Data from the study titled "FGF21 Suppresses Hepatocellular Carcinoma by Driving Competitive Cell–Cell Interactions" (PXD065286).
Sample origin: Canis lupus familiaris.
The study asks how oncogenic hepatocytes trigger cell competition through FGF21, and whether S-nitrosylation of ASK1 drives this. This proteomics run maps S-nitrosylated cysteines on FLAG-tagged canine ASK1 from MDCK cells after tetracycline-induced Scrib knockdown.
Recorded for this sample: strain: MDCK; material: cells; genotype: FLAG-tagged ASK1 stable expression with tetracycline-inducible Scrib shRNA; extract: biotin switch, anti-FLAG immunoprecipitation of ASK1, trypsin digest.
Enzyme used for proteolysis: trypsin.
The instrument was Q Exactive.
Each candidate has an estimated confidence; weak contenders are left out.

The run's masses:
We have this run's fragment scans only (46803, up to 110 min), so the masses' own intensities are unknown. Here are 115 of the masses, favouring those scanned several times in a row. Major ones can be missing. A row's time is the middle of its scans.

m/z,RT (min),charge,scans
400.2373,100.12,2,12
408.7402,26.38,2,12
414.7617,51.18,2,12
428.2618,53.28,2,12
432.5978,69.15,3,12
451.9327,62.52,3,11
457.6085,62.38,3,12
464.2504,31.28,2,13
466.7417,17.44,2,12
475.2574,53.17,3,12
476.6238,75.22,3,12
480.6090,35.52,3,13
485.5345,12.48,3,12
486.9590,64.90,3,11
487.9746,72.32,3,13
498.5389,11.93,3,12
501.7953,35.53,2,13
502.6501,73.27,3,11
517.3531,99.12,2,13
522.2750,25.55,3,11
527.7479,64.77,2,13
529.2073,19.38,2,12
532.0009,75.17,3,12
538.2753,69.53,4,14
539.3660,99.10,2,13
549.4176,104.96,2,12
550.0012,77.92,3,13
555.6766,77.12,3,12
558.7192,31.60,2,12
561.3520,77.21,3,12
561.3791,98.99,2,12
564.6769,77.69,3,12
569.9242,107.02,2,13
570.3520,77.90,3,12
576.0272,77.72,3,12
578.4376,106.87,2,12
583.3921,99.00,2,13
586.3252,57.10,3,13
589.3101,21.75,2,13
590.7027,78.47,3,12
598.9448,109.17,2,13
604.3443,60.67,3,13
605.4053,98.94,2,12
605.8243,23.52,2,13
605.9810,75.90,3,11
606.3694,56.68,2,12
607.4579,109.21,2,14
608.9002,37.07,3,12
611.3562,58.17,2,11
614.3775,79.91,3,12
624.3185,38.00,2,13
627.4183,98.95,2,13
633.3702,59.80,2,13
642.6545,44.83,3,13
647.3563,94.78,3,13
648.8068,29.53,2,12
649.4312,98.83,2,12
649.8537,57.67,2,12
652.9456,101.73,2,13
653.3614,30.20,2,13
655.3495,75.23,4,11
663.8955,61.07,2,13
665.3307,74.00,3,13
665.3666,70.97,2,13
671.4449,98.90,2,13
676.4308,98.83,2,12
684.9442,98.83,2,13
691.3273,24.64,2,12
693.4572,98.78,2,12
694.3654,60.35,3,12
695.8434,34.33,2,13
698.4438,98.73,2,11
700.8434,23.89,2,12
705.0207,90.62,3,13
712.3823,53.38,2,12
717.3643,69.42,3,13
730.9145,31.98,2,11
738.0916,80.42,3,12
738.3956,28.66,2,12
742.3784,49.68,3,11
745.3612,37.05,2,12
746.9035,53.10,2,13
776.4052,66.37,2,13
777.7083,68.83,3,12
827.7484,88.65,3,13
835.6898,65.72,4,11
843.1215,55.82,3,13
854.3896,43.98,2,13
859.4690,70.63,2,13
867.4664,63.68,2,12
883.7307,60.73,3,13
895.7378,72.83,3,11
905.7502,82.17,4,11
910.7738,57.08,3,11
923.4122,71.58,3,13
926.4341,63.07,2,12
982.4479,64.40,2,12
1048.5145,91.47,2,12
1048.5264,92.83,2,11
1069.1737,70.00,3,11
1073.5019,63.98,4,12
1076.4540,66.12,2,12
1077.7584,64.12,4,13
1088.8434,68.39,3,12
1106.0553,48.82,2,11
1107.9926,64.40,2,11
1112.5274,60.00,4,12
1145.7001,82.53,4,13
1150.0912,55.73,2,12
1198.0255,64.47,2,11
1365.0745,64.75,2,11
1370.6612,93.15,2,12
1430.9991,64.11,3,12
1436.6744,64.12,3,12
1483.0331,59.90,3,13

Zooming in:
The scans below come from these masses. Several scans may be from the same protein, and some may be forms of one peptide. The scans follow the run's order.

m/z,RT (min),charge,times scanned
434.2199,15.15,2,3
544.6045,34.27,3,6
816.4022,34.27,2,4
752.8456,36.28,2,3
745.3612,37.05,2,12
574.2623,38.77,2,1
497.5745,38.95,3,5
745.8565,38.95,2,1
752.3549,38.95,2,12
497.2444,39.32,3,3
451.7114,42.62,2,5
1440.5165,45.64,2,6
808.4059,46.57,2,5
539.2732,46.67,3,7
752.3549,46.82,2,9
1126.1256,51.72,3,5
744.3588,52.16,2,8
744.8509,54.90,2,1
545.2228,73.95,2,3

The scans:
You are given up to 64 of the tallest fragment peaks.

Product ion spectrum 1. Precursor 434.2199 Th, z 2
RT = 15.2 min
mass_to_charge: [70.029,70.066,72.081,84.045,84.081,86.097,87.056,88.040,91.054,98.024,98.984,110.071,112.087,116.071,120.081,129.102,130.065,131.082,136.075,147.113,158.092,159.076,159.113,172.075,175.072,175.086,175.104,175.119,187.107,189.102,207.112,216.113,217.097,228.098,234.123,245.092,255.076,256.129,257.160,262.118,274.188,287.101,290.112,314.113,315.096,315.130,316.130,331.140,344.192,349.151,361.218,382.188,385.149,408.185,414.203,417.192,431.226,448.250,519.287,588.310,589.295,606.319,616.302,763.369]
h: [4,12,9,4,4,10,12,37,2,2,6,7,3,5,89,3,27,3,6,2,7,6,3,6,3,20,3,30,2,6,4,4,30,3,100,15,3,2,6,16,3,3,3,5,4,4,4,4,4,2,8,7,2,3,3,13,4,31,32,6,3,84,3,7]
Assignments: 72.081 is Imm-V; 87.056 is a1; 112.087 is Imm-R-NH3; 120.081 is Imm-F; 131.082 is SA-CO internal; 158.092 is y1-NH3; 159.076 is SA internal; 159.113 is SV-CO internal; 175.072 is SS internal; 175.119 is y1; 187.107 is SV internal; 216.113 is y4-NH3^2+; 234.123 is a2; 245.092 is b2-NH3; 257.160 is y2-NH3; 262.118 is b2; 274.188 is y2; 331.140 is b3-H2O; 344.192 is y3-NH3; 349.151 is b3; 361.218 is y3; 431.226 is y4-NH3; 448.250 is y4; 519.287 is y5; 588.310 is y6-H2O; 589.295 is y6-NH3; 606.319 is y6
Top hit: NFSASSVR [0.99]
Protein: mitogen-activated protein kinase kinase kinase (MAP3K5, A0A8C0RVK6)

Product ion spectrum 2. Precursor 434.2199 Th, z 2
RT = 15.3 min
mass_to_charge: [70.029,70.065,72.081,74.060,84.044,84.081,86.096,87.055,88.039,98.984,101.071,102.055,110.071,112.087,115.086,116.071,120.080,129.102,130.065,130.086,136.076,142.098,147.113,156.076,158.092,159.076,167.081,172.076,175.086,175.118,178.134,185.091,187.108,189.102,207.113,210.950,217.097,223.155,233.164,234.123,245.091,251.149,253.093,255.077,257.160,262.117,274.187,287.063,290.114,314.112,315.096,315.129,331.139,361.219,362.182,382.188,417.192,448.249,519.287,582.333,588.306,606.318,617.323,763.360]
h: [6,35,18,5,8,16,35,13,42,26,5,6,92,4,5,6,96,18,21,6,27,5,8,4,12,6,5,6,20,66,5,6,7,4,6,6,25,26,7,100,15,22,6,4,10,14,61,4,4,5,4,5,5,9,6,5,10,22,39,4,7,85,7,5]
Same precursor as scan 1 and at about the same time. The peaks in common include that scan's b2, y1, y2, y3, y4, y5 and y6.
Assignments: 72.081 is Imm-V; 87.055 is a1; 112.087 is Imm-R-NH3; 120.080 is Imm-F; 158.092 is y1-NH3; 159.076 is SA internal; 175.118 is y1; 187.108 is SV internal; 234.123 is a2; 245.091 is b2-NH3; 257.160 is y2-NH3; 262.117 is b2; 274.187 is y2; 331.139 is b3-H2O; 361.219 is y3; 448.249 is y4; 519.287 is y5; 588.306 is y6-H2O; 606.318 is y6
Top hit: NFSASSVR [0.99]
Protein: mitogen-activated protein kinase kinase kinase (MAP3K5, A0A8C0RVK6)

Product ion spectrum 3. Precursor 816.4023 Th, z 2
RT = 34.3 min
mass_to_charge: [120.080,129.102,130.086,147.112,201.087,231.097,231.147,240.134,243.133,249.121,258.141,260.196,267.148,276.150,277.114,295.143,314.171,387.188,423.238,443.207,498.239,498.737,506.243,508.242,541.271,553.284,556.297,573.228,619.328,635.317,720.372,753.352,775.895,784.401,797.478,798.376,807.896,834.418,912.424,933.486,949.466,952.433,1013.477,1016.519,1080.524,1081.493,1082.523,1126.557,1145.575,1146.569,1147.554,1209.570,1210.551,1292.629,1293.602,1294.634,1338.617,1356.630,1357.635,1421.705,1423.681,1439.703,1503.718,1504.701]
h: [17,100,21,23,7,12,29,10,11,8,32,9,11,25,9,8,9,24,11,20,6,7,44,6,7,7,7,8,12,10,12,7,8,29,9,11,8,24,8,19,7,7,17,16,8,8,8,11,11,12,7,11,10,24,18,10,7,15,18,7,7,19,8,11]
Assignments: 120.080 is Imm-F; 129.102 is y1-H2O; 130.086 is y1-NH3; 147.112 is y1; 231.097 is TE internal; 258.141 is y2-H2O; 267.148 is FF-CO internal; 276.150 is y2; 295.143 is FF internal; 387.188 is y3-H2O; 423.238 is b3; 498.239 is b8-H2O^2+; 498.737 is b8-H2O^2+ isotope; 506.243 is y4; 619.328 is y5; 635.317 is b5-CH4SO; 720.372 is y6; 784.401 is p-CH4SO^2+; 798.376 is b6; 807.896 is p-NH3^2+; 834.418 is y7; 912.424 is b7; 933.486 is y8; 1013.477 is b8; 1016.519 is y9-CH4SO; 1080.524 is y9; 1126.557 is b9; 1209.570 is y10; 1292.629 is y11-CH4SO; 1338.617 is b11-H2O; 1356.630 is b11; 1357.635 is b11 isotope; 1439.703 is y12-CH4SO; 1503.718 is y12
Top hit: KFFEM(ox)VNTITEEK [0.99]
Protein: mitogen-activated protein kinase kinase kinase (MAP3K5, A0A8C0RVK6)

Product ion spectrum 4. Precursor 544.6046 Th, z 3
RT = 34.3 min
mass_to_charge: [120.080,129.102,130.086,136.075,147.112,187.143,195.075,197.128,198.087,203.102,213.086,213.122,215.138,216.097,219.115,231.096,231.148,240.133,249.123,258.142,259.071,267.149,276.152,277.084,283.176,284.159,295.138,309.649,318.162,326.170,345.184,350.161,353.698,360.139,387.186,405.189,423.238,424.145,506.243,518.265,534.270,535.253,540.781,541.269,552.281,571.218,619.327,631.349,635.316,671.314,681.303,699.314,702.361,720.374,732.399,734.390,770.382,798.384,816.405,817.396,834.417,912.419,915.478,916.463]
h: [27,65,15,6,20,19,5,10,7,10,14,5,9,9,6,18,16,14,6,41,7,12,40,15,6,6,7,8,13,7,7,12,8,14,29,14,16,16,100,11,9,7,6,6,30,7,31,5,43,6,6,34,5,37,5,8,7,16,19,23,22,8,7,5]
The same neutral mass as scan 3, at another charge and at about the same time. Recurring here: that scan's b6, b7, y1, y2, y4, y5, y6 and y7.
Assignments: 120.080 is Imm-F; 129.102 is y1-H2O; 130.086 is y1-NH3; 147.112 is y1; 187.143 is TI-CO internal; 197.128 is TI-H2O internal; 198.087 is NT-H2O internal; 203.102 is y3^2+; 213.086 is TE-H2O internal; 215.138 is TI internal; 216.097 is NT internal; 231.096 is TE internal; 258.142 is y2-H2O; 276.152 is y2; 277.084 is EM(ox) internal; 350.161 is b5^2+; 360.139 is TEE internal; 387.186 is y3-H2O; 423.238 is b3; 506.243 is y4; 534.270 is b4-H2O; 535.253 is b4-NH3; 552.281 is b4; 571.218 is FFEM(ox) internal; 619.327 is y5; 635.316 is b5-CH4SO; 681.303 is b5-H2O; 699.314 is b5; 702.361 is y6-H2O; 720.374 is y6; 798.384 is b6; 816.405 is y7-H2O; 817.396 is y7-NH3; 834.417 is y7; 912.419 is b7; 915.478 is y8-H2O; 916.463 is y8-NH3
Top hit: KFFEM(ox)VNTITEEK [0.99]
Protein: mitogen-activated protein kinase kinase kinase (MAP3K5, A0A8C0RVK6)

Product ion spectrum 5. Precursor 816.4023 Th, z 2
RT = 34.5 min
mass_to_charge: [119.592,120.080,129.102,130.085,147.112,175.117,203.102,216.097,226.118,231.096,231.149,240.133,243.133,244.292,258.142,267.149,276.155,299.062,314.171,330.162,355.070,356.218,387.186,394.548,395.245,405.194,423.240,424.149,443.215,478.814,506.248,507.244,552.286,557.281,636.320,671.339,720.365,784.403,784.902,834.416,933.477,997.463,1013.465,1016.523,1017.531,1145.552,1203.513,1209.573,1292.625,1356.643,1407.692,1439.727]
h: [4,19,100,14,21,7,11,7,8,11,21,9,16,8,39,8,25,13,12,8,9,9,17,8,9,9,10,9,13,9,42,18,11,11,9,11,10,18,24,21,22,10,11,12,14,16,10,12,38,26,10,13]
Same precursor as scan 3 and at about the same time. Recurring here: scan 3's b11, y1, y2, y4, y6, y7, y8 and y10.
Assignments: 120.080 is Imm-F; 129.102 is y1-H2O; 130.085 is y1-NH3; 147.112 is y1; 203.102 is TE-CO internal; 216.097 is NT internal; 231.096 is TE internal; 258.142 is y2-H2O; 276.155 is y2; 387.186 is y3-H2O; 395.245 is a3; 405.194 is y3; 423.240 is b3; 424.149 is FEM(ox) internal; 506.248 is y4; 507.244 is b8^2+; 552.286 is b4; 720.365 is y6; 784.403 is p-CH4SO^2+; 784.902 is p-CH4SO^2+ isotope; 834.416 is y7; 933.477 is y8; 1013.465 is b8; 1016.523 is y9-CH4SO; 1017.531 is y9-CH4SO isotope; 1209.573 is y10; 1292.625 is y11-CH4SO; 1356.643 is b11
Top hit: KFFEM(ox)VNTITEEK [0.99]
Protein: mitogen-activated protein kinase kinase kinase (MAP3K5, A0A8C0RVK6)

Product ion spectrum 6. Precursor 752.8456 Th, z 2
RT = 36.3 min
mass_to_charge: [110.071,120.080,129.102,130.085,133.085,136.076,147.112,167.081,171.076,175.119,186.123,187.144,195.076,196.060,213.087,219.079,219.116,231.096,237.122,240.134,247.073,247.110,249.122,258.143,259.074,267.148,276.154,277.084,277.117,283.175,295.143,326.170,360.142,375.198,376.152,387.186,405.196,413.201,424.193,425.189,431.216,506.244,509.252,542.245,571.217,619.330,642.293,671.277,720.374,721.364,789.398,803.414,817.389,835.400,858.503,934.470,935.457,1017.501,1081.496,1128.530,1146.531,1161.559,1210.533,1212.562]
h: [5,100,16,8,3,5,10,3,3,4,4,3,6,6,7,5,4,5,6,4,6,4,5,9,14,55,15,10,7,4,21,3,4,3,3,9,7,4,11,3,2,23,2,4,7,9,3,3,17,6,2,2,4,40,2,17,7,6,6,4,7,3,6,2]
Against scan 3, this peptide measures about 127.11 Da lighter. Recurring here: that scan's y1, y2, y4, y5 and y6.
Assignments: 120.080 is Imm-F; 129.102 is y1-H2O; 130.085 is y1-NH3; 147.112 is y1; 213.087 is TE-H2O internal; 219.116 is M(ox)V-CO internal; 231.096 is TE internal; 247.110 is M(ox)V internal; 249.122 is FE-CO internal; 258.143 is y2-H2O; 259.074 is EM(ox)-H2O internal; 267.148 is a2; 276.154 is y2; 277.084 is EM(ox) internal; 277.117 is FE internal; 295.143 is b2; 376.152 is EM(ox)V internal; 387.186 is y3-H2O; 405.196 is y3; 506.244 is y4; 571.217 is b4; 619.330 is y5; 720.374 is y6; 817.389 is y7-H2O; 835.400 is y7; 934.470 is y8; 1017.501 is y9-CH4SO; 1081.496 is y9; 1210.533 is y10
Top hit: FFEM(ox)VN(deam)TITEEK [0.99]
Protein: mitogen-activated protein kinase kinase kinase (MAP3K5, A0A8C0RVK6)

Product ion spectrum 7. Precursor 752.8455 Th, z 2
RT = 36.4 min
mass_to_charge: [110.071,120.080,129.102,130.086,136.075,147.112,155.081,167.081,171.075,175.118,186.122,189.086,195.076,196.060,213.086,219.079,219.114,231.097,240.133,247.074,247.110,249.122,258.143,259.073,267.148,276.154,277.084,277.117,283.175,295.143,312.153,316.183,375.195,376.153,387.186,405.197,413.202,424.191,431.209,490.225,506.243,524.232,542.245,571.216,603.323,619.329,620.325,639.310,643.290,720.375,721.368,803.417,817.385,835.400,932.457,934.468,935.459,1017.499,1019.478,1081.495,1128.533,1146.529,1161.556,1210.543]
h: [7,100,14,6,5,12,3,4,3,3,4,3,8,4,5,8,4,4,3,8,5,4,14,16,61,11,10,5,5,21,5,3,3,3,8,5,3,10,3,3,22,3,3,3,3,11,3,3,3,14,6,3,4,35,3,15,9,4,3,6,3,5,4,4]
Same precursor as scan 6 and at about the same time. Recurring here: scan 6's y3, y4, y5, y6, y7, y8, y9 and y10.
Assignments: 120.080 is Imm-F; 129.102 is y1-H2O; 130.086 is y1-NH3; 147.112 is y1; 213.086 is TE-H2O internal; 219.114 is M(ox)V-CO internal; 231.097 is TE internal; 247.110 is M(ox)V internal; 249.122 is FE-CO internal; 258.143 is y2-H2O; 259.073 is EM(ox)-H2O internal; 267.148 is a2; 276.154 is y2; 277.084 is EM(ox) internal; 277.117 is FE internal; 295.143 is b2; 316.183 is TIT internal; 376.153 is EM(ox)V internal; 387.186 is y3-H2O; 405.197 is y3; 431.209 is N(deam)TIT internal; 506.243 is y4; 571.216 is b4; 619.329 is y5; 720.375 is y6; 817.385 is y7-H2O; 835.400 is y7; 934.468 is y8; 1017.499 is y9-CH4SO; 1081.495 is y9; 1210.543 is y10
Top hit: FFEM(ox)VN(deam)TITEEK [0.99]
Protein: mitogen-activated protein kinase kinase kinase (MAP3K5, A0A8C0RVK6)

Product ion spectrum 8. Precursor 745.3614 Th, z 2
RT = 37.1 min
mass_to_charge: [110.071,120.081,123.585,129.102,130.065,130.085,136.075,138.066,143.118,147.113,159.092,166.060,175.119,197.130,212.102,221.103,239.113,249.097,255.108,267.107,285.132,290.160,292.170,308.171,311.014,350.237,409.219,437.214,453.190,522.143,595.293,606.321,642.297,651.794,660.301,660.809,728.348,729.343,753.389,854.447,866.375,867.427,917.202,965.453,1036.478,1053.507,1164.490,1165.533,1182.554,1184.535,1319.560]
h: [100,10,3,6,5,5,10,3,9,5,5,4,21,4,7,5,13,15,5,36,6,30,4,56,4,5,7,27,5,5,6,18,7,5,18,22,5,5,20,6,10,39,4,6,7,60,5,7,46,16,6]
Assignments: 110.071 is Imm-H; 120.081 is Imm-F; 143.118 is a2; 159.092 is Imm-W; 175.119 is y1; 239.113 is HE-CO internal; 249.097 is HE-H2O internal; 267.107 is HE internal; 290.160 is b3-H2O; 308.171 is b3; 409.219 is a4; 437.214 is b4; 453.190 is HEW internal; 606.321 is y6; 651.794 is y11-NH3^2+; 660.301 is y11^2+; 753.389 is y7; 867.427 is y8; 1036.478 is y9-NH3; 1053.507 is y9; 1165.533 is y10-NH3; 1182.554 is y10
Top hit: GIHEWNFSASSVR [0.99]
Protein: mitogen-activated protein kinase kinase kinase (MAP3K5, A0A8C0RVK6)

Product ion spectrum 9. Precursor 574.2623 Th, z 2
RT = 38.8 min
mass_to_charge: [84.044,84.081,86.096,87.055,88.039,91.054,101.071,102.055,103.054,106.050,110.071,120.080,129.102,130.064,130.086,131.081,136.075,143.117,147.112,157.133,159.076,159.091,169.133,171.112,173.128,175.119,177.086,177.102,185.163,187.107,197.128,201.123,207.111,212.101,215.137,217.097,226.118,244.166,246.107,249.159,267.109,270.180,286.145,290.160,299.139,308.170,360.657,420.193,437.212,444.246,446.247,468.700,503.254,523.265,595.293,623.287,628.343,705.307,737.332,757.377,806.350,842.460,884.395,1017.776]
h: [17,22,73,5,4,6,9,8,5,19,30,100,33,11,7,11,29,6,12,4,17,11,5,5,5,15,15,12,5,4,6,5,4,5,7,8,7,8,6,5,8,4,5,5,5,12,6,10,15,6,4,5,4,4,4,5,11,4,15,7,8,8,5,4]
Assignments: 84.044 is Imm-E-H2O; 86.096 is Imm-L/I; 87.055 is Imm-N; 88.039 is y1-H2O; 102.055 is Imm-E; 106.050 is y1; 110.071 is Imm-H; 120.080 is Imm-F; 143.117 is a2; 159.076 is y2-H2O; 159.091 is Imm-W; 171.112 is b2; 177.086 is y2; 246.107 is y3-H2O; 267.109 is HE internal; 290.160 is b3-H2O; 308.170 is b3; 360.657 is b6-NH3^2+; 437.212 is b4; 595.293 is a5; 623.287 is b5; 737.332 is b6; 884.395 is b7
Top hit: GIHEWNFSAS [0.99]
Protein: mitogen-activated protein kinase kinase kinase (MAP3K5, A0A8C0RVK6)

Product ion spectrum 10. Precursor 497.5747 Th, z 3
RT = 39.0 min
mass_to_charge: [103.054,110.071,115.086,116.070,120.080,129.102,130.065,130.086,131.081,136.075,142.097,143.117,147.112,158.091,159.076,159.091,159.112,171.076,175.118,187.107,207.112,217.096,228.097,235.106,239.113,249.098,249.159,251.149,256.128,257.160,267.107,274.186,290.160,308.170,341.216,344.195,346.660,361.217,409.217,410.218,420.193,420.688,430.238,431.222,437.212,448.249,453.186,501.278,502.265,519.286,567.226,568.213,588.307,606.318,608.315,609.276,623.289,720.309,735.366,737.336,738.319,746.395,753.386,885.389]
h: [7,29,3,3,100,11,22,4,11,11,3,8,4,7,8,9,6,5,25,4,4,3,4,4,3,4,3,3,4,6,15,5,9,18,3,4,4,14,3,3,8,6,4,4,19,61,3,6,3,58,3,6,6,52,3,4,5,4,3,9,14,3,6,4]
Compared with scan 8, this peptide measures about 0.99 Da heavier. The peaks in common include scan 8's b3, b4, y1, y6 and y7.
Assignments: 110.071 is Imm-H; 120.080 is Imm-F; 131.081 is SA-CO internal; 143.117 is a2; 158.091 is y1-NH3; 159.076 is SA internal; 159.091 is Imm-W; 159.112 is SV-CO internal; 175.118 is y1; 187.107 is SV internal; 207.112 is FS-CO internal; 217.096 is FS-H2O internal; 235.106 is FS internal; 239.113 is HE-CO internal; 249.098 is HE-H2O internal; 251.149 is IH internal; 257.160 is y2-NH3; 267.107 is HE internal; 274.186 is y2; 290.160 is b3-H2O; 308.170 is b3; 344.195 is y3-NH3; 361.217 is y3; 409.217 is a4; 430.238 is y4-H2O; 431.222 is y4-NH3; 437.212 is b4; 448.249 is y4; 453.186 is HEW internal; 501.278 is y5-H2O; 502.265 is y5-NH3; 519.286 is y5; 568.213 is HEWN(deam) internal; 588.307 is y6-H2O; 606.318 is y6; 623.289 is b5; 720.309 is b6-H2O; 738.319 is b6; 753.386 is y7; 885.389 is b7
Top hit: GIHEWN(deam)FSASSVR [0.95]
Protein: mitogen-activated protein kinase kinase kinase (MAP3K5, A0A8C0RVK6)

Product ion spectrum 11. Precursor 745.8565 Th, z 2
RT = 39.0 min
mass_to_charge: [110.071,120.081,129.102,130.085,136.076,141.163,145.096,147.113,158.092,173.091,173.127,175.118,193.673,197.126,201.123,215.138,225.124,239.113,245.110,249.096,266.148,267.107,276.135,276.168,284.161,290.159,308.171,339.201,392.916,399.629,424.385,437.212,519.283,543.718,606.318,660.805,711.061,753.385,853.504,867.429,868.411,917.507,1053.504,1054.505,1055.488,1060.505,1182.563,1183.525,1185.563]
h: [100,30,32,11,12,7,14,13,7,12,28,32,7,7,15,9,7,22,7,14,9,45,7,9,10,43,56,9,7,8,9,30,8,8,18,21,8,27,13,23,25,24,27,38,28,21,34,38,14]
The same neutral mass as scan 10, in a different charge state and at about the same time. The peaks in common include that scan's b3, b4, y1, y5, y6 and y7.
Assignments: 110.071 is Imm-H; 120.081 is Imm-F; 158.092 is y1-NH3; 175.118 is y1; 239.113 is HE-CO internal; 249.096 is HE-H2O internal; 267.107 is HE internal; 290.159 is b3-H2O; 308.171 is b3; 437.212 is b4; 519.283 is y5; 606.318 is y6; 660.805 is y11^2+; 753.385 is y7; 868.411 is y8; 1183.525 is y10
Top hit: GIHEWN(deam)FSASSVR [0.95]
Protein: mitogen-activated protein kinase kinase kinase (MAP3K5, A0A8C0RVK6)

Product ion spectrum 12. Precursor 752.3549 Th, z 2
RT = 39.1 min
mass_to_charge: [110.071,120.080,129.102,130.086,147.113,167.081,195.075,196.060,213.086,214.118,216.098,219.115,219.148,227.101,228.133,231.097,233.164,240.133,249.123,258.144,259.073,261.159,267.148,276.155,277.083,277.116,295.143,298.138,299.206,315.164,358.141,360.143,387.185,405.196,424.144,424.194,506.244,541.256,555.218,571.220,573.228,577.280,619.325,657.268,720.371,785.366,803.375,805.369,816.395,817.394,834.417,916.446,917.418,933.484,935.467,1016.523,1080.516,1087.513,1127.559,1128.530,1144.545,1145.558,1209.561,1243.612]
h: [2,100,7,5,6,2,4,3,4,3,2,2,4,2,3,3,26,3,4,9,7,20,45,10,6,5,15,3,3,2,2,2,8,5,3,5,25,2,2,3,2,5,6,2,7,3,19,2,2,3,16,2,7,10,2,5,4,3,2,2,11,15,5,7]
Relative to scan 7, this peptide measures about 0.98 Da lighter. The peaks in common include scan 7's b2, b4, y1, y2, y3, y4, y5 and y6. Shifted by that mass: that scan's y7 to 834.417, y8 to 933.484, y9 to 1080.516, y10 to 1209.561.
Assignments: 120.080 is Imm-F; 129.102 is y1-H2O; 130.086 is y1-NH3; 147.113 is y1; 213.086 is TE-H2O internal; 214.118 is VN internal; 216.098 is NT internal; 231.097 is TE internal; 249.123 is FE-CO internal; 258.144 is y2-H2O; 259.073 is EM(ox)-H2O internal; 267.148 is a2; 276.155 is y2; 277.083 is EM(ox) internal; 277.116 is FE internal; 295.143 is b2; 315.164 is VNT internal; 387.185 is y3-H2O; 405.196 is y3; 506.244 is y4; 571.220 is b4; 619.325 is y5; 720.371 is y6; 817.394 is y7-NH3; 834.417 is y7; 933.484 is y8; 1016.523 is y9-CH4SO; 1080.516 is y9; 1145.558 is y10-CH4SO; 1209.561 is y10
Top hit: FFEM(ox)VNTITEEK [0.99]
Protein: mitogen-activated protein kinase kinase kinase (MAP3K5, A0A8C0RVK6)

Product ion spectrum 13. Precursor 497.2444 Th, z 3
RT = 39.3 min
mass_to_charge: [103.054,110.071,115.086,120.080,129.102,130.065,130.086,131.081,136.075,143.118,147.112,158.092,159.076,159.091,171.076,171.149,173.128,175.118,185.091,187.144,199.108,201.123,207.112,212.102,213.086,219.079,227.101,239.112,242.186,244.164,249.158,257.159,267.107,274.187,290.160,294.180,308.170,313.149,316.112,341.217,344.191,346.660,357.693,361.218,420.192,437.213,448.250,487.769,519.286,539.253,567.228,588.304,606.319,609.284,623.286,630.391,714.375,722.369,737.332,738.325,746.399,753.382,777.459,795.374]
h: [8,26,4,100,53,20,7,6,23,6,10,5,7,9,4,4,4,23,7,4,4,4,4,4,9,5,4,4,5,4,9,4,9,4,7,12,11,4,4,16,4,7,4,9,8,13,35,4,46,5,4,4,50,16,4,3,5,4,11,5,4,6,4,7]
Same neutral mass as scan 8, at another charge, but 2 min later. The peaks in common include that scan's b3, b4, y1, y6 and y7.
Assignments: 110.071 is Imm-H; 120.080 is Imm-F; 131.081 is SA-CO internal; 143.118 is a2; 158.092 is y1-NH3; 159.076 is SA internal; 159.091 is Imm-W; 175.118 is y1; 239.112 is HE-CO internal; 257.159 is y2-NH3; 267.107 is HE internal; 274.187 is y2; 290.160 is b3-H2O; 308.170 is b3; 344.191 is y3-NH3; 361.218 is y3; 437.213 is b4; 448.250 is y4; 519.286 is y5; 567.228 is HEWN internal; 588.304 is y6-H2O; 606.319 is y6; 623.286 is b5; 737.332 is b6; 753.382 is y7
Top hit: GIHEWNFSASSVR [0.99]
Protein: mitogen-activated protein kinase kinase kinase (MAP3K5, A0A8C0RVK6)

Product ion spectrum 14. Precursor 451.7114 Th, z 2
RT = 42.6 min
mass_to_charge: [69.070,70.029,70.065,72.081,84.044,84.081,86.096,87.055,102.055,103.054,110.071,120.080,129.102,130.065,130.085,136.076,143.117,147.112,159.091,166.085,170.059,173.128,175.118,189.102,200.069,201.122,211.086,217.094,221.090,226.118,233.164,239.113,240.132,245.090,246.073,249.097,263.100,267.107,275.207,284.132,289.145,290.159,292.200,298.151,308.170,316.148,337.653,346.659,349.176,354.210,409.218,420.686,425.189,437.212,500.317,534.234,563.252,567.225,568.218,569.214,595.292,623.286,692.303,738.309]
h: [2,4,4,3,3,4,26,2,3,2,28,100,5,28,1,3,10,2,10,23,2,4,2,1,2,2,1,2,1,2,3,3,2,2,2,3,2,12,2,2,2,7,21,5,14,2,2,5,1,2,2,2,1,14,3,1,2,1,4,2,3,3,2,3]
Against scan 9, the neutral mass is about 245.10 Da lighter. Recurring here: scan 9's b3, b4 and b5.
Assignments: 84.044 is Imm-E-H2O; 86.096 is Imm-L/I; 87.055 is Imm-N; 102.055 is Imm-E; 110.071 is Imm-H; 120.080 is Imm-F; 143.117 is a2; 159.091 is Imm-W; 166.085 is y1; 239.113 is HE-CO internal; 249.097 is HE-H2O internal; 263.100 is y2-NH3; 267.107 is HE internal; 290.159 is b3-H2O; 308.170 is b3; 409.218 is a4; 437.212 is b4; 623.286 is b5
Top hit: GIHEWNF [0.75]
Protein: mitogen-activated protein kinase kinase kinase (MAP3K5, A0A8C0RVK6), if the peptide is right

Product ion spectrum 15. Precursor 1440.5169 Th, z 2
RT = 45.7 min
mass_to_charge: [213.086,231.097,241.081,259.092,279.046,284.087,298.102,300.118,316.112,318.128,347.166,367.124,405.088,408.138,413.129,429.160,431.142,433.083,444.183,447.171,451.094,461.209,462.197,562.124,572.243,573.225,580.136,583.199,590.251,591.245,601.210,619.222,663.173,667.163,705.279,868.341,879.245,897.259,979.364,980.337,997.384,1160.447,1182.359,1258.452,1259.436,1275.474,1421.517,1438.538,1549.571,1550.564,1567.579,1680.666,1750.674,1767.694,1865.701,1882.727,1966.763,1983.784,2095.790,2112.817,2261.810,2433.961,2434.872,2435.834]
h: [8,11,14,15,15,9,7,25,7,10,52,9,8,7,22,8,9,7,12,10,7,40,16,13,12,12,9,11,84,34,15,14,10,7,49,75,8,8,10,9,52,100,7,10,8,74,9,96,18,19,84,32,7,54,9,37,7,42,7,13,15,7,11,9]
Assignments: 213.086 is TE-H2O internal; 231.097 is TE internal; 241.081 is EE-H2O internal; 259.092 is EE internal; 279.046 is C[+45.9877]E internal; 298.102 is EEG-H2O internal; 300.118 is b3-H2O; 316.112 is EEG internal; 318.128 is b3; 347.166 is y3; 408.138 is EYD internal; 429.160 is b4-H2O; 431.142 is EEGD internal; 444.183 is y4-NH3; 447.171 is b4; 451.094 is EGDC[+45.9877] internal; 461.209 is y4; 572.243 is y5-H2O; 573.225 is y5-NH3; 590.251 is y5; 601.210 is b6-H2O; 619.222 is b6; 705.279 is y6; 868.341 is y7; 879.245 is b8-H2O; 897.259 is b8; 997.384 is y8; 1160.447 is y9; 1182.359 is b11-H2O; 1258.452 is y10-NH3; 1275.474 is y10; 1421.517 is y11-NH3; 1438.538 is y11; 1549.571 is y12-H2O; 1550.564 is y12-NH3; 1567.579 is y12; 1680.666 is y13; 1750.674 is y14-NH3; 1767.694 is y14; 1865.701 is y15-NH3; 1882.727 is y15; 1983.784 is y16; 2095.790 is y17-NH3; 2112.817 is y17; 2261.810 is y18
Top hit: STEEGDC[+45.9877]ETDSLEYDYEYDENGDR [0.90]
Protein: mitogen-activated protein kinase kinase kinase (MAP3K5, A0A8C0RVK6)

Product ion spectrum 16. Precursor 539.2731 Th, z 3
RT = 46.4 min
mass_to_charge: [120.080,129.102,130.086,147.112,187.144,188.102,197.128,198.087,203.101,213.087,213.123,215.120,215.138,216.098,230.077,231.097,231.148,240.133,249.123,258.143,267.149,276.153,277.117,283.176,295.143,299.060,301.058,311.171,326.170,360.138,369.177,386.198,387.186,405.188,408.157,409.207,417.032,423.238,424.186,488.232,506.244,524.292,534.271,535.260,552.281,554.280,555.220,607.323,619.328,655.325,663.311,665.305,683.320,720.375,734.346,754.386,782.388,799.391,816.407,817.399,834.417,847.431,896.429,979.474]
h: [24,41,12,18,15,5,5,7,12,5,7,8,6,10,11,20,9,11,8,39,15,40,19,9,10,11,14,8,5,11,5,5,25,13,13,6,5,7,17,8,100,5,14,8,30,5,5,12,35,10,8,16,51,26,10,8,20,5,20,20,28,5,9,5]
Against scan 3, the neutral mass is about 15.99 Da lighter. Shared peaks include that scan's b3, y1, y2, y4, y5, y6 and y7. Moved by the same mass: scan 3's b6 to 782.388, b7 to 896.429.
Assignments: 120.080 is Imm-F; 129.102 is y1-H2O; 130.086 is y1-NH3; 147.112 is y1; 187.144 is TI-CO internal; 188.102 is NT-CO internal; 197.128 is TI-H2O internal; 198.087 is NT-H2O internal; 203.101 is y3^2+; 213.087 is TE-H2O internal; 215.138 is TI internal; 216.098 is NT internal; 231.097 is TE internal; 249.123 is FE-CO internal; 258.143 is y2-H2O; 267.149 is FF-CO internal; 276.153 is y2; 277.117 is FE internal; 295.143 is FF internal; 360.138 is TEE internal; 387.186 is y3-H2O; 408.157 is FEM internal; 423.238 is b3; 424.186 is FFE internal; 488.232 is y4-H2O; 506.244 is y4; 534.271 is b4-H2O; 552.281 is b4; 619.328 is y5; 655.325 is a5; 665.305 is b5-H2O; 683.320 is b5; 720.375 is y6; 782.388 is b6; 816.407 is y7-H2O; 817.399 is y7-NH3; 834.417 is y7; 896.429 is b7; 979.474 is b8-H2O
Top hit: KFFEMVNTITEEK [0.99]
Protein: mitogen-activated protein kinase kinase kinase (MAP3K5, A0A8C0RVK6)

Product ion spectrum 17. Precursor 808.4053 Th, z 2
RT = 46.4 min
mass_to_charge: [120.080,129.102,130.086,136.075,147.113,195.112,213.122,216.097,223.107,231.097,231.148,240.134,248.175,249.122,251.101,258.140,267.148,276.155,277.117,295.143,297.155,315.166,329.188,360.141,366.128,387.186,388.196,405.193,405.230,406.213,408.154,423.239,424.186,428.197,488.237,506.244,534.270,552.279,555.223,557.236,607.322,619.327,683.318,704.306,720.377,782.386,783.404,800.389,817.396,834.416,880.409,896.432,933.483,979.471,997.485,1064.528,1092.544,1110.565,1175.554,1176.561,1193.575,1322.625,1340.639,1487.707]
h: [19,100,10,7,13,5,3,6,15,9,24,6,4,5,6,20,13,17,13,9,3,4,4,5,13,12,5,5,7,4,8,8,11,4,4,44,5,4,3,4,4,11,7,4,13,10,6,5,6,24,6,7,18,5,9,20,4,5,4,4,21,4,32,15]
Same neutral mass as scan 16, at another charge and at about the same time. The peaks in common include that scan's b6, b7, y1, y2, y4, y5, y6 and y7.
Assignments: 120.080 is Imm-F; 129.102 is y1-H2O; 130.086 is y1-NH3; 147.113 is y1; 216.097 is NT internal; 231.097 is TE internal; 248.175 is a2; 249.122 is FE-CO internal; 258.140 is y2-H2O; 267.148 is FF-CO internal; 276.155 is y2; 277.117 is FE internal; 295.143 is FF internal; 297.155 is VNT-H2O internal; 315.166 is VNT internal; 360.141 is TEE internal; 387.186 is y3-H2O; 405.193 is y3; 405.230 is b3-H2O; 406.213 is b3-NH3; 408.154 is FEM internal; 423.239 is b3; 424.186 is FFE internal; 488.237 is y4-H2O; 506.244 is y4; 534.270 is b4-H2O; 552.279 is b4; 555.223 is FFEM internal; 619.327 is y5; 683.318 is b5; 720.377 is y6; 782.386 is b6; 817.396 is y7-NH3; 834.416 is y7; 896.432 is b7; 933.483 is y8; 979.471 is b8-H2O; 997.485 is b8; 1064.528 is y9; 1092.544 is b9-H2O; 1110.565 is b9; 1175.554 is y10-H2O; 1176.561 is y10-H2O isotope; 1193.575 is y10; 1322.625 is b11-H2O; 1340.639 is b11; 1487.707 is y12
Top hit: KFFEMVNTITEEK [0.99]
Protein: mitogen-activated protein kinase kinase kinase (MAP3K5, A0A8C0RVK6)

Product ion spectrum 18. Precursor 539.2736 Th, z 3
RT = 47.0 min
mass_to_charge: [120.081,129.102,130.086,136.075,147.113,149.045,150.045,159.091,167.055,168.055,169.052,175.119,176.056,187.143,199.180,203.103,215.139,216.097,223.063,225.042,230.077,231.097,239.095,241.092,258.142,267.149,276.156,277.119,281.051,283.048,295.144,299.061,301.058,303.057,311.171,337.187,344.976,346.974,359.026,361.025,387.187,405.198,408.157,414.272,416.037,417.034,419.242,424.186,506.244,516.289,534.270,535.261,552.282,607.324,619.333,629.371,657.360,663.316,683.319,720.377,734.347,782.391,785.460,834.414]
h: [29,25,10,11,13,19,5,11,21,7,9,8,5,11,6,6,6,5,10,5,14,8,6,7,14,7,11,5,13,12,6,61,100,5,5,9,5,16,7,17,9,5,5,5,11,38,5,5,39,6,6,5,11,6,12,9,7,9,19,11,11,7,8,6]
The same precursor as scan 16. The peaks in common include scan 16's b6, y1, y2, y3^2+, y4, y5, y6 and y7.
Assignments: 120.081 is Imm-F; 129.102 is y1-H2O; 130.086 is y1-NH3; 147.113 is y1; 203.103 is y3^2+; 258.142 is y2-H2O; 276.156 is y2; 387.187 is y3-H2O; 405.198 is y3; 408.157 is FEM internal; 424.186 is FFE internal; 506.244 is y4; 534.270 is b4-H2O; 535.261 is b4-NH3; 552.282 is b4; 619.333 is y5; 683.319 is b5; 720.377 is y6; 782.391 is b6; 834.414 is y7
Top hit: KFFEMVNTITEEK [0.99]
Protein: mitogen-activated protein kinase kinase kinase (MAP3K5, A0A8C0RVK6)

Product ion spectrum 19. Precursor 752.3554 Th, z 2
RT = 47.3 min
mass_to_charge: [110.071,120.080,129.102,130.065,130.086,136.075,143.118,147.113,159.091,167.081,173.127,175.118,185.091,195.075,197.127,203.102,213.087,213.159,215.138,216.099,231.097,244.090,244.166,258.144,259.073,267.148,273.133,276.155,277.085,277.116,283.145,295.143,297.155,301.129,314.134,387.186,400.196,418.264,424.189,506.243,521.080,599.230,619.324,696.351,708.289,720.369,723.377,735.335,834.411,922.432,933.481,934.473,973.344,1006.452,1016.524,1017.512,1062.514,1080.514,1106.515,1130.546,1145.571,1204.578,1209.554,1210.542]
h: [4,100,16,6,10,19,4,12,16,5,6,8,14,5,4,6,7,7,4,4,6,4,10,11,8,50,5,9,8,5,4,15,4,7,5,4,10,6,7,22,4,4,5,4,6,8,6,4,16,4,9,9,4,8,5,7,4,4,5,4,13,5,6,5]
The same precursor as scan 12, but 8 min later. The peaks in common include scan 12's y2, y4, y5, y6, y7, y8, y9 and y10.
Assignments: 120.080 is Imm-F; 129.102 is y1-H2O; 130.086 is y1-NH3; 147.113 is y1; 197.127 is TI-H2O internal; 203.102 is TE-CO internal; 213.087 is TE-H2O internal; 215.138 is TI internal; 231.097 is TE internal; 258.144 is y2-H2O; 259.073 is EM(ox)-H2O internal; 267.148 is a2; 276.155 is y2; 277.085 is EM(ox) internal; 277.116 is FE internal; 295.143 is b2; 387.186 is y3-H2O; 424.189 is b3; 506.243 is y4; 619.324 is y5; 720.369 is y6; 834.411 is y7; 933.481 is y8; 1016.524 is y9-CH4SO; 1062.514 is y9-H2O; 1080.514 is y9; 1209.554 is y10; 1210.542 is b10-H2O
Top hit: FFEM(ox)VNTITEEK [0.99]
Protein: mitogen-activated protein kinase kinase kinase (MAP3K5, A0A8C0RVK6)

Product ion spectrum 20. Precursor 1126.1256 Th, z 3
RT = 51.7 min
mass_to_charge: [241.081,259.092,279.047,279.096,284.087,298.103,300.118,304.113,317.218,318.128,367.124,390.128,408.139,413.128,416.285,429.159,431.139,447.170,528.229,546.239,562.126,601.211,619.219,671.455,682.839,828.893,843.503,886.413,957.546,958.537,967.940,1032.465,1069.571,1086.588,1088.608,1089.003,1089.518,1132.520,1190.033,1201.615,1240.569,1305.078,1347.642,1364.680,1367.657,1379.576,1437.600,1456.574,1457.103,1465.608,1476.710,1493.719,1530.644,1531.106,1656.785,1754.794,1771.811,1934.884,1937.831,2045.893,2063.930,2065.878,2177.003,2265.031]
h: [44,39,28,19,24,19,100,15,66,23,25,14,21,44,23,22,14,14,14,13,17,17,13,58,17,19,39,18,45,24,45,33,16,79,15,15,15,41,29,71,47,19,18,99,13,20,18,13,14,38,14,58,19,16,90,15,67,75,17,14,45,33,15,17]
Against scan 15, the neutral mass is about 496.34 Da heavier. Recurring here: scan 15's b3, b4 and b6. Moved by the same mass: that scan's y3 to 843.503 (y8 here), y4 to 957.546 (y9 here), y5 to 1086.588 (y10 here), y6 to 1201.615 (y11 here), y7 to 1364.680 (y12 here).
Assignments: 241.081 is EE-H2O internal; 259.092 is EE internal; 279.047 is C[+45.9877]E internal; 279.096 is YD internal; 300.118 is b3-H2O; 304.113 is TDS internal; 317.218 is y3; 318.128 is b3; 390.128 is EYD-H2O internal; 408.139 is EYD internal; 416.285 is y4; 429.159 is b4-H2O; 431.139 is EEGD internal; 447.170 is b4; 601.211 is b6-H2O; 619.219 is b6; 671.455 is y6; 682.839 is y12^2+; 828.893 is y14^2+; 843.503 is y8; 886.413 is y15^2+; 957.546 is y9; 967.940 is y16^2+; 1032.465 is y17^2+; 1069.571 is y10-NH3; 1086.588 is y10; 1089.003 is y18^2+; 1132.520 is y19^2+; 1190.033 is y20^2+; 1201.615 is y11; 1305.078 is y22^2+; 1347.642 is y12-NH3; 1364.680 is y12; 1379.576 is y23^2+; 1465.608 is y25^2+; 1493.719 is y13; 1656.785 is y14; 1754.794 is y15-NH3; 1771.811 is y15; 1934.884 is y16; 2045.893 is y17-H2O; 2063.930 is y17; 2177.003 is y18
Top hit: STEEGDC[+45.9877]ETDSLEYDYEYDENGDRVVLGK [0.90]
Protein: mitogen-activated protein kinase kinase kinase (MAP3K5, A0A8C0RVK6)

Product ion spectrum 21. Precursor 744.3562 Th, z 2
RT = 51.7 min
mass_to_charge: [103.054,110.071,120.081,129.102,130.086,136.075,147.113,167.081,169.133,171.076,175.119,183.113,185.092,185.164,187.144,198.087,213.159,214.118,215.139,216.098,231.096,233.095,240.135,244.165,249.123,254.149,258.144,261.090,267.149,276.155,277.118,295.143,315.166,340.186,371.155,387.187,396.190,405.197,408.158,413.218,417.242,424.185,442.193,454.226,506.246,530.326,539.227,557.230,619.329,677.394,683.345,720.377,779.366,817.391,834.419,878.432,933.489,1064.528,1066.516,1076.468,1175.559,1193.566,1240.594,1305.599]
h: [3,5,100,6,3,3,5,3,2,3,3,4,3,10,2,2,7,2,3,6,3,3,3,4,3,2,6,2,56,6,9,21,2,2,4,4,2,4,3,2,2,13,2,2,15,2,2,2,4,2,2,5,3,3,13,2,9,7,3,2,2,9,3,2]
Against scan 12, this peptide measures about 16.00 Da lighter. The peaks in common include that scan's y1, y2, y3, y4, y5, y6, y7 and y8. Shifted by that mass: scan 12's y9 to 1064.528, y10 to 1193.566.
Assignments: 120.081 is Imm-F; 129.102 is y1-H2O; 130.086 is y1-NH3; 147.113 is y1; 187.144 is TI-CO internal; 198.087 is NT-H2O internal; 214.118 is VN internal; 215.139 is TI internal; 216.098 is NT internal; 231.096 is TE internal; 233.095 is EM-CO internal; 249.123 is FE-CO internal; 258.144 is y2-H2O; 261.090 is EM internal; 267.149 is a2; 276.155 is y2; 277.118 is FE internal; 295.143 is b2; 315.166 is VNT internal; 387.187 is y3-H2O; 396.190 is a3; 405.197 is y3; 408.158 is FEM internal; 424.185 is b3; 506.246 is y4; 619.329 is y5; 720.377 is y6; 817.391 is y7-NH3; 834.419 is y7; 933.489 is y8; 1064.528 is y9; 1175.559 is y10-H2O; 1193.566 is y10
Top hit: FFEMVNTITEEK [0.99]
Protein: mitogen-activated protein kinase kinase kinase (MAP3K5, A0A8C0RVK6)

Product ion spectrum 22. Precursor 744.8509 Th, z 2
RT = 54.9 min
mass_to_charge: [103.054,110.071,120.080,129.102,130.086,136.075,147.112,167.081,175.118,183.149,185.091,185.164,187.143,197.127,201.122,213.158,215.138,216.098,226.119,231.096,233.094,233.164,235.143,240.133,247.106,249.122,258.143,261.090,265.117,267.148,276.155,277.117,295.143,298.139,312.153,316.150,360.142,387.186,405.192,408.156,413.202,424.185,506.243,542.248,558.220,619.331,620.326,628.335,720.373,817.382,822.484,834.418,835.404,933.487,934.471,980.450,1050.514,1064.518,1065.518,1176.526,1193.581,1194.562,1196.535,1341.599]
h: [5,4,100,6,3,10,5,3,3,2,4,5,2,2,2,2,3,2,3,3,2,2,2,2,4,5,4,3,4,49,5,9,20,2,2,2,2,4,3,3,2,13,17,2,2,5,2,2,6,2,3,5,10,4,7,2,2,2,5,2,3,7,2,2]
Against scan 21, this peptide measures about 0.99 Da heavier. The peaks in common include scan 21's b2, b3, y1, y2, y3, y4, y5 and y6. Moved by the same mass: that scan's y7 to 835.404, y8 to 934.471, y9 to 1065.518, y10 to 1194.562.
Assignments: 120.080 is Imm-F; 129.102 is y1-H2O; 130.086 is y1-NH3; 147.112 is y1; 187.143 is TI-CO internal; 197.127 is TI-H2O internal; 215.138 is TI internal; 231.096 is TE internal; 233.094 is EM-CO internal; 249.122 is FE-CO internal; 258.143 is y2-H2O; 261.090 is EM internal; 267.148 is a2; 276.155 is y2; 277.117 is FE internal; 295.143 is b2; 298.139 is VN(deam)T-H2O internal; 316.150 is VN(deam)T internal; 387.186 is y3-H2O; 405.192 is y3; 408.156 is FEM internal; 424.185 is b3; 506.243 is y4; 619.331 is y5; 720.373 is y6; 817.382 is y7-H2O; 835.404 is y7; 934.471 is y8; 1065.518 is y9; 1176.526 is y10-H2O; 1194.562 is y10; 1196.535 is b10-NH3; 1341.599 is y11
Top hit: FFEMVN(deam)TITEEK [0.95]
Protein: mitogen-activated protein kinase kinase kinase (MAP3K5, A0A8C0RVK6)

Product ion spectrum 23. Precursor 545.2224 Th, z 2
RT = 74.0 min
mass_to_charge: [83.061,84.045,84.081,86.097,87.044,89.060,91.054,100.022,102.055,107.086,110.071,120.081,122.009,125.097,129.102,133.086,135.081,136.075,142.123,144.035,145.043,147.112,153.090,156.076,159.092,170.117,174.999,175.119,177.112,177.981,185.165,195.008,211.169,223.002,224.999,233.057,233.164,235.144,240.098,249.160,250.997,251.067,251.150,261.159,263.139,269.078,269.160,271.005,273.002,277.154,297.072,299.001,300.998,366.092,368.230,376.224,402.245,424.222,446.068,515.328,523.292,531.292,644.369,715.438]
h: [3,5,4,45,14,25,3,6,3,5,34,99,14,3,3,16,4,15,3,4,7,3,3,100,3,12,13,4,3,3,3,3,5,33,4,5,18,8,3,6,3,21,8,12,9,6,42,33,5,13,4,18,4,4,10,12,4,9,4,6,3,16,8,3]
Assignments: 86.097 is Imm-L/I; 110.071 is Imm-H; 120.081 is Imm-F; 122.009 is a1; 136.075 is Imm-Y; 156.076 is y1; 233.164 is FL-CO internal; 235.144 is YV-CO internal; 249.160 is LY-CO internal; 251.150 is y2-H2O; 261.159 is FL internal; 263.139 is YV internal; 269.078 is C[+45.9877]F-CO internal; 269.160 is y2; 271.005 is a2; 277.154 is LY internal; 297.072 is C[+45.9877]F internal; 299.001 is b2; 368.230 is y3; 376.224 is LYV internal; 424.222 is FLY internal; 446.068 is b3; 523.292 is FLYV internal; 531.292 is y4; 644.369 is y5
Top hit: C[+45.9877]C[+45.9877]FLYVLH [0.75]
Protein: mitogen-activated protein kinase kinase kinase (MAP3K5, A0A8C0RVK6), if the peptide is right

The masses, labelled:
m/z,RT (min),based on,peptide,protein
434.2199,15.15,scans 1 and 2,NFSASSVR,MAP3K5
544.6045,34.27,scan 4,KFFEM(ox)VNTITEEK,MAP3K5
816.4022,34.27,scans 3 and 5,KFFEM(ox)VNTITEEK,MAP3K5
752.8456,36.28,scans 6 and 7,FFEM(ox)VN(deam)TITEEK,MAP3K5
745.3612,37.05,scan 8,GIHEWNFSASSVR,MAP3K5
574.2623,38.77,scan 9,GIHEWNFSAS,MAP3K5
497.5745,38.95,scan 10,GIHEWN(deam)FSASSVR,MAP3K5
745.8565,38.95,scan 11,GIHEWN(deam)FSASSVR,MAP3K5
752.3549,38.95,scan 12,FFEM(ox)VNTITEEK,MAP3K5
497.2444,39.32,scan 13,GIHEWNFSASSVR,MAP3K5
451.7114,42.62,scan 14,GIHEWNF (uncertain),"MAP3K5, if the peptide is right"
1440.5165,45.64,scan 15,STEEGDC[+45.9877]ETDSLEYDYEYDENGDR,MAP3K5
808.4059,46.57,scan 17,KFFEMVNTITEEK,MAP3K5
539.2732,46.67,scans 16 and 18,KFFEMVNTITEEK,MAP3K5
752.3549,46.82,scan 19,FFEM(ox)VNTITEEK,MAP3K5
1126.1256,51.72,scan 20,STEEGDC[+45.9877]ETDSLEYDYEYDENGDRVVLGK,MAP3K5
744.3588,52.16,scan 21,FFEMVNTITEEK,MAP3K5
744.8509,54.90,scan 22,FFEMVN(deam)TITEEK,MAP3K5
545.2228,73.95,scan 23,C[+45.9877]C[+45.9877]FLYVLH (uncertain),"MAP3K5, if the peptide is right"

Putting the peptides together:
- Scans 1, 2, 3, 4, 5, 6, 7, 8, 9, 10, 11, 12, 13, 15, 16, 17, 18, 19, 20, 21 and 22: 7 peptides of mitogen-activated protein kinase kinase kinase (MAP3K5, A0A8C0RVK6). These scans cover residues 590-602, 637-649 and 652-680 of its 1366 residues. Scans 14 and 23 may belong here too.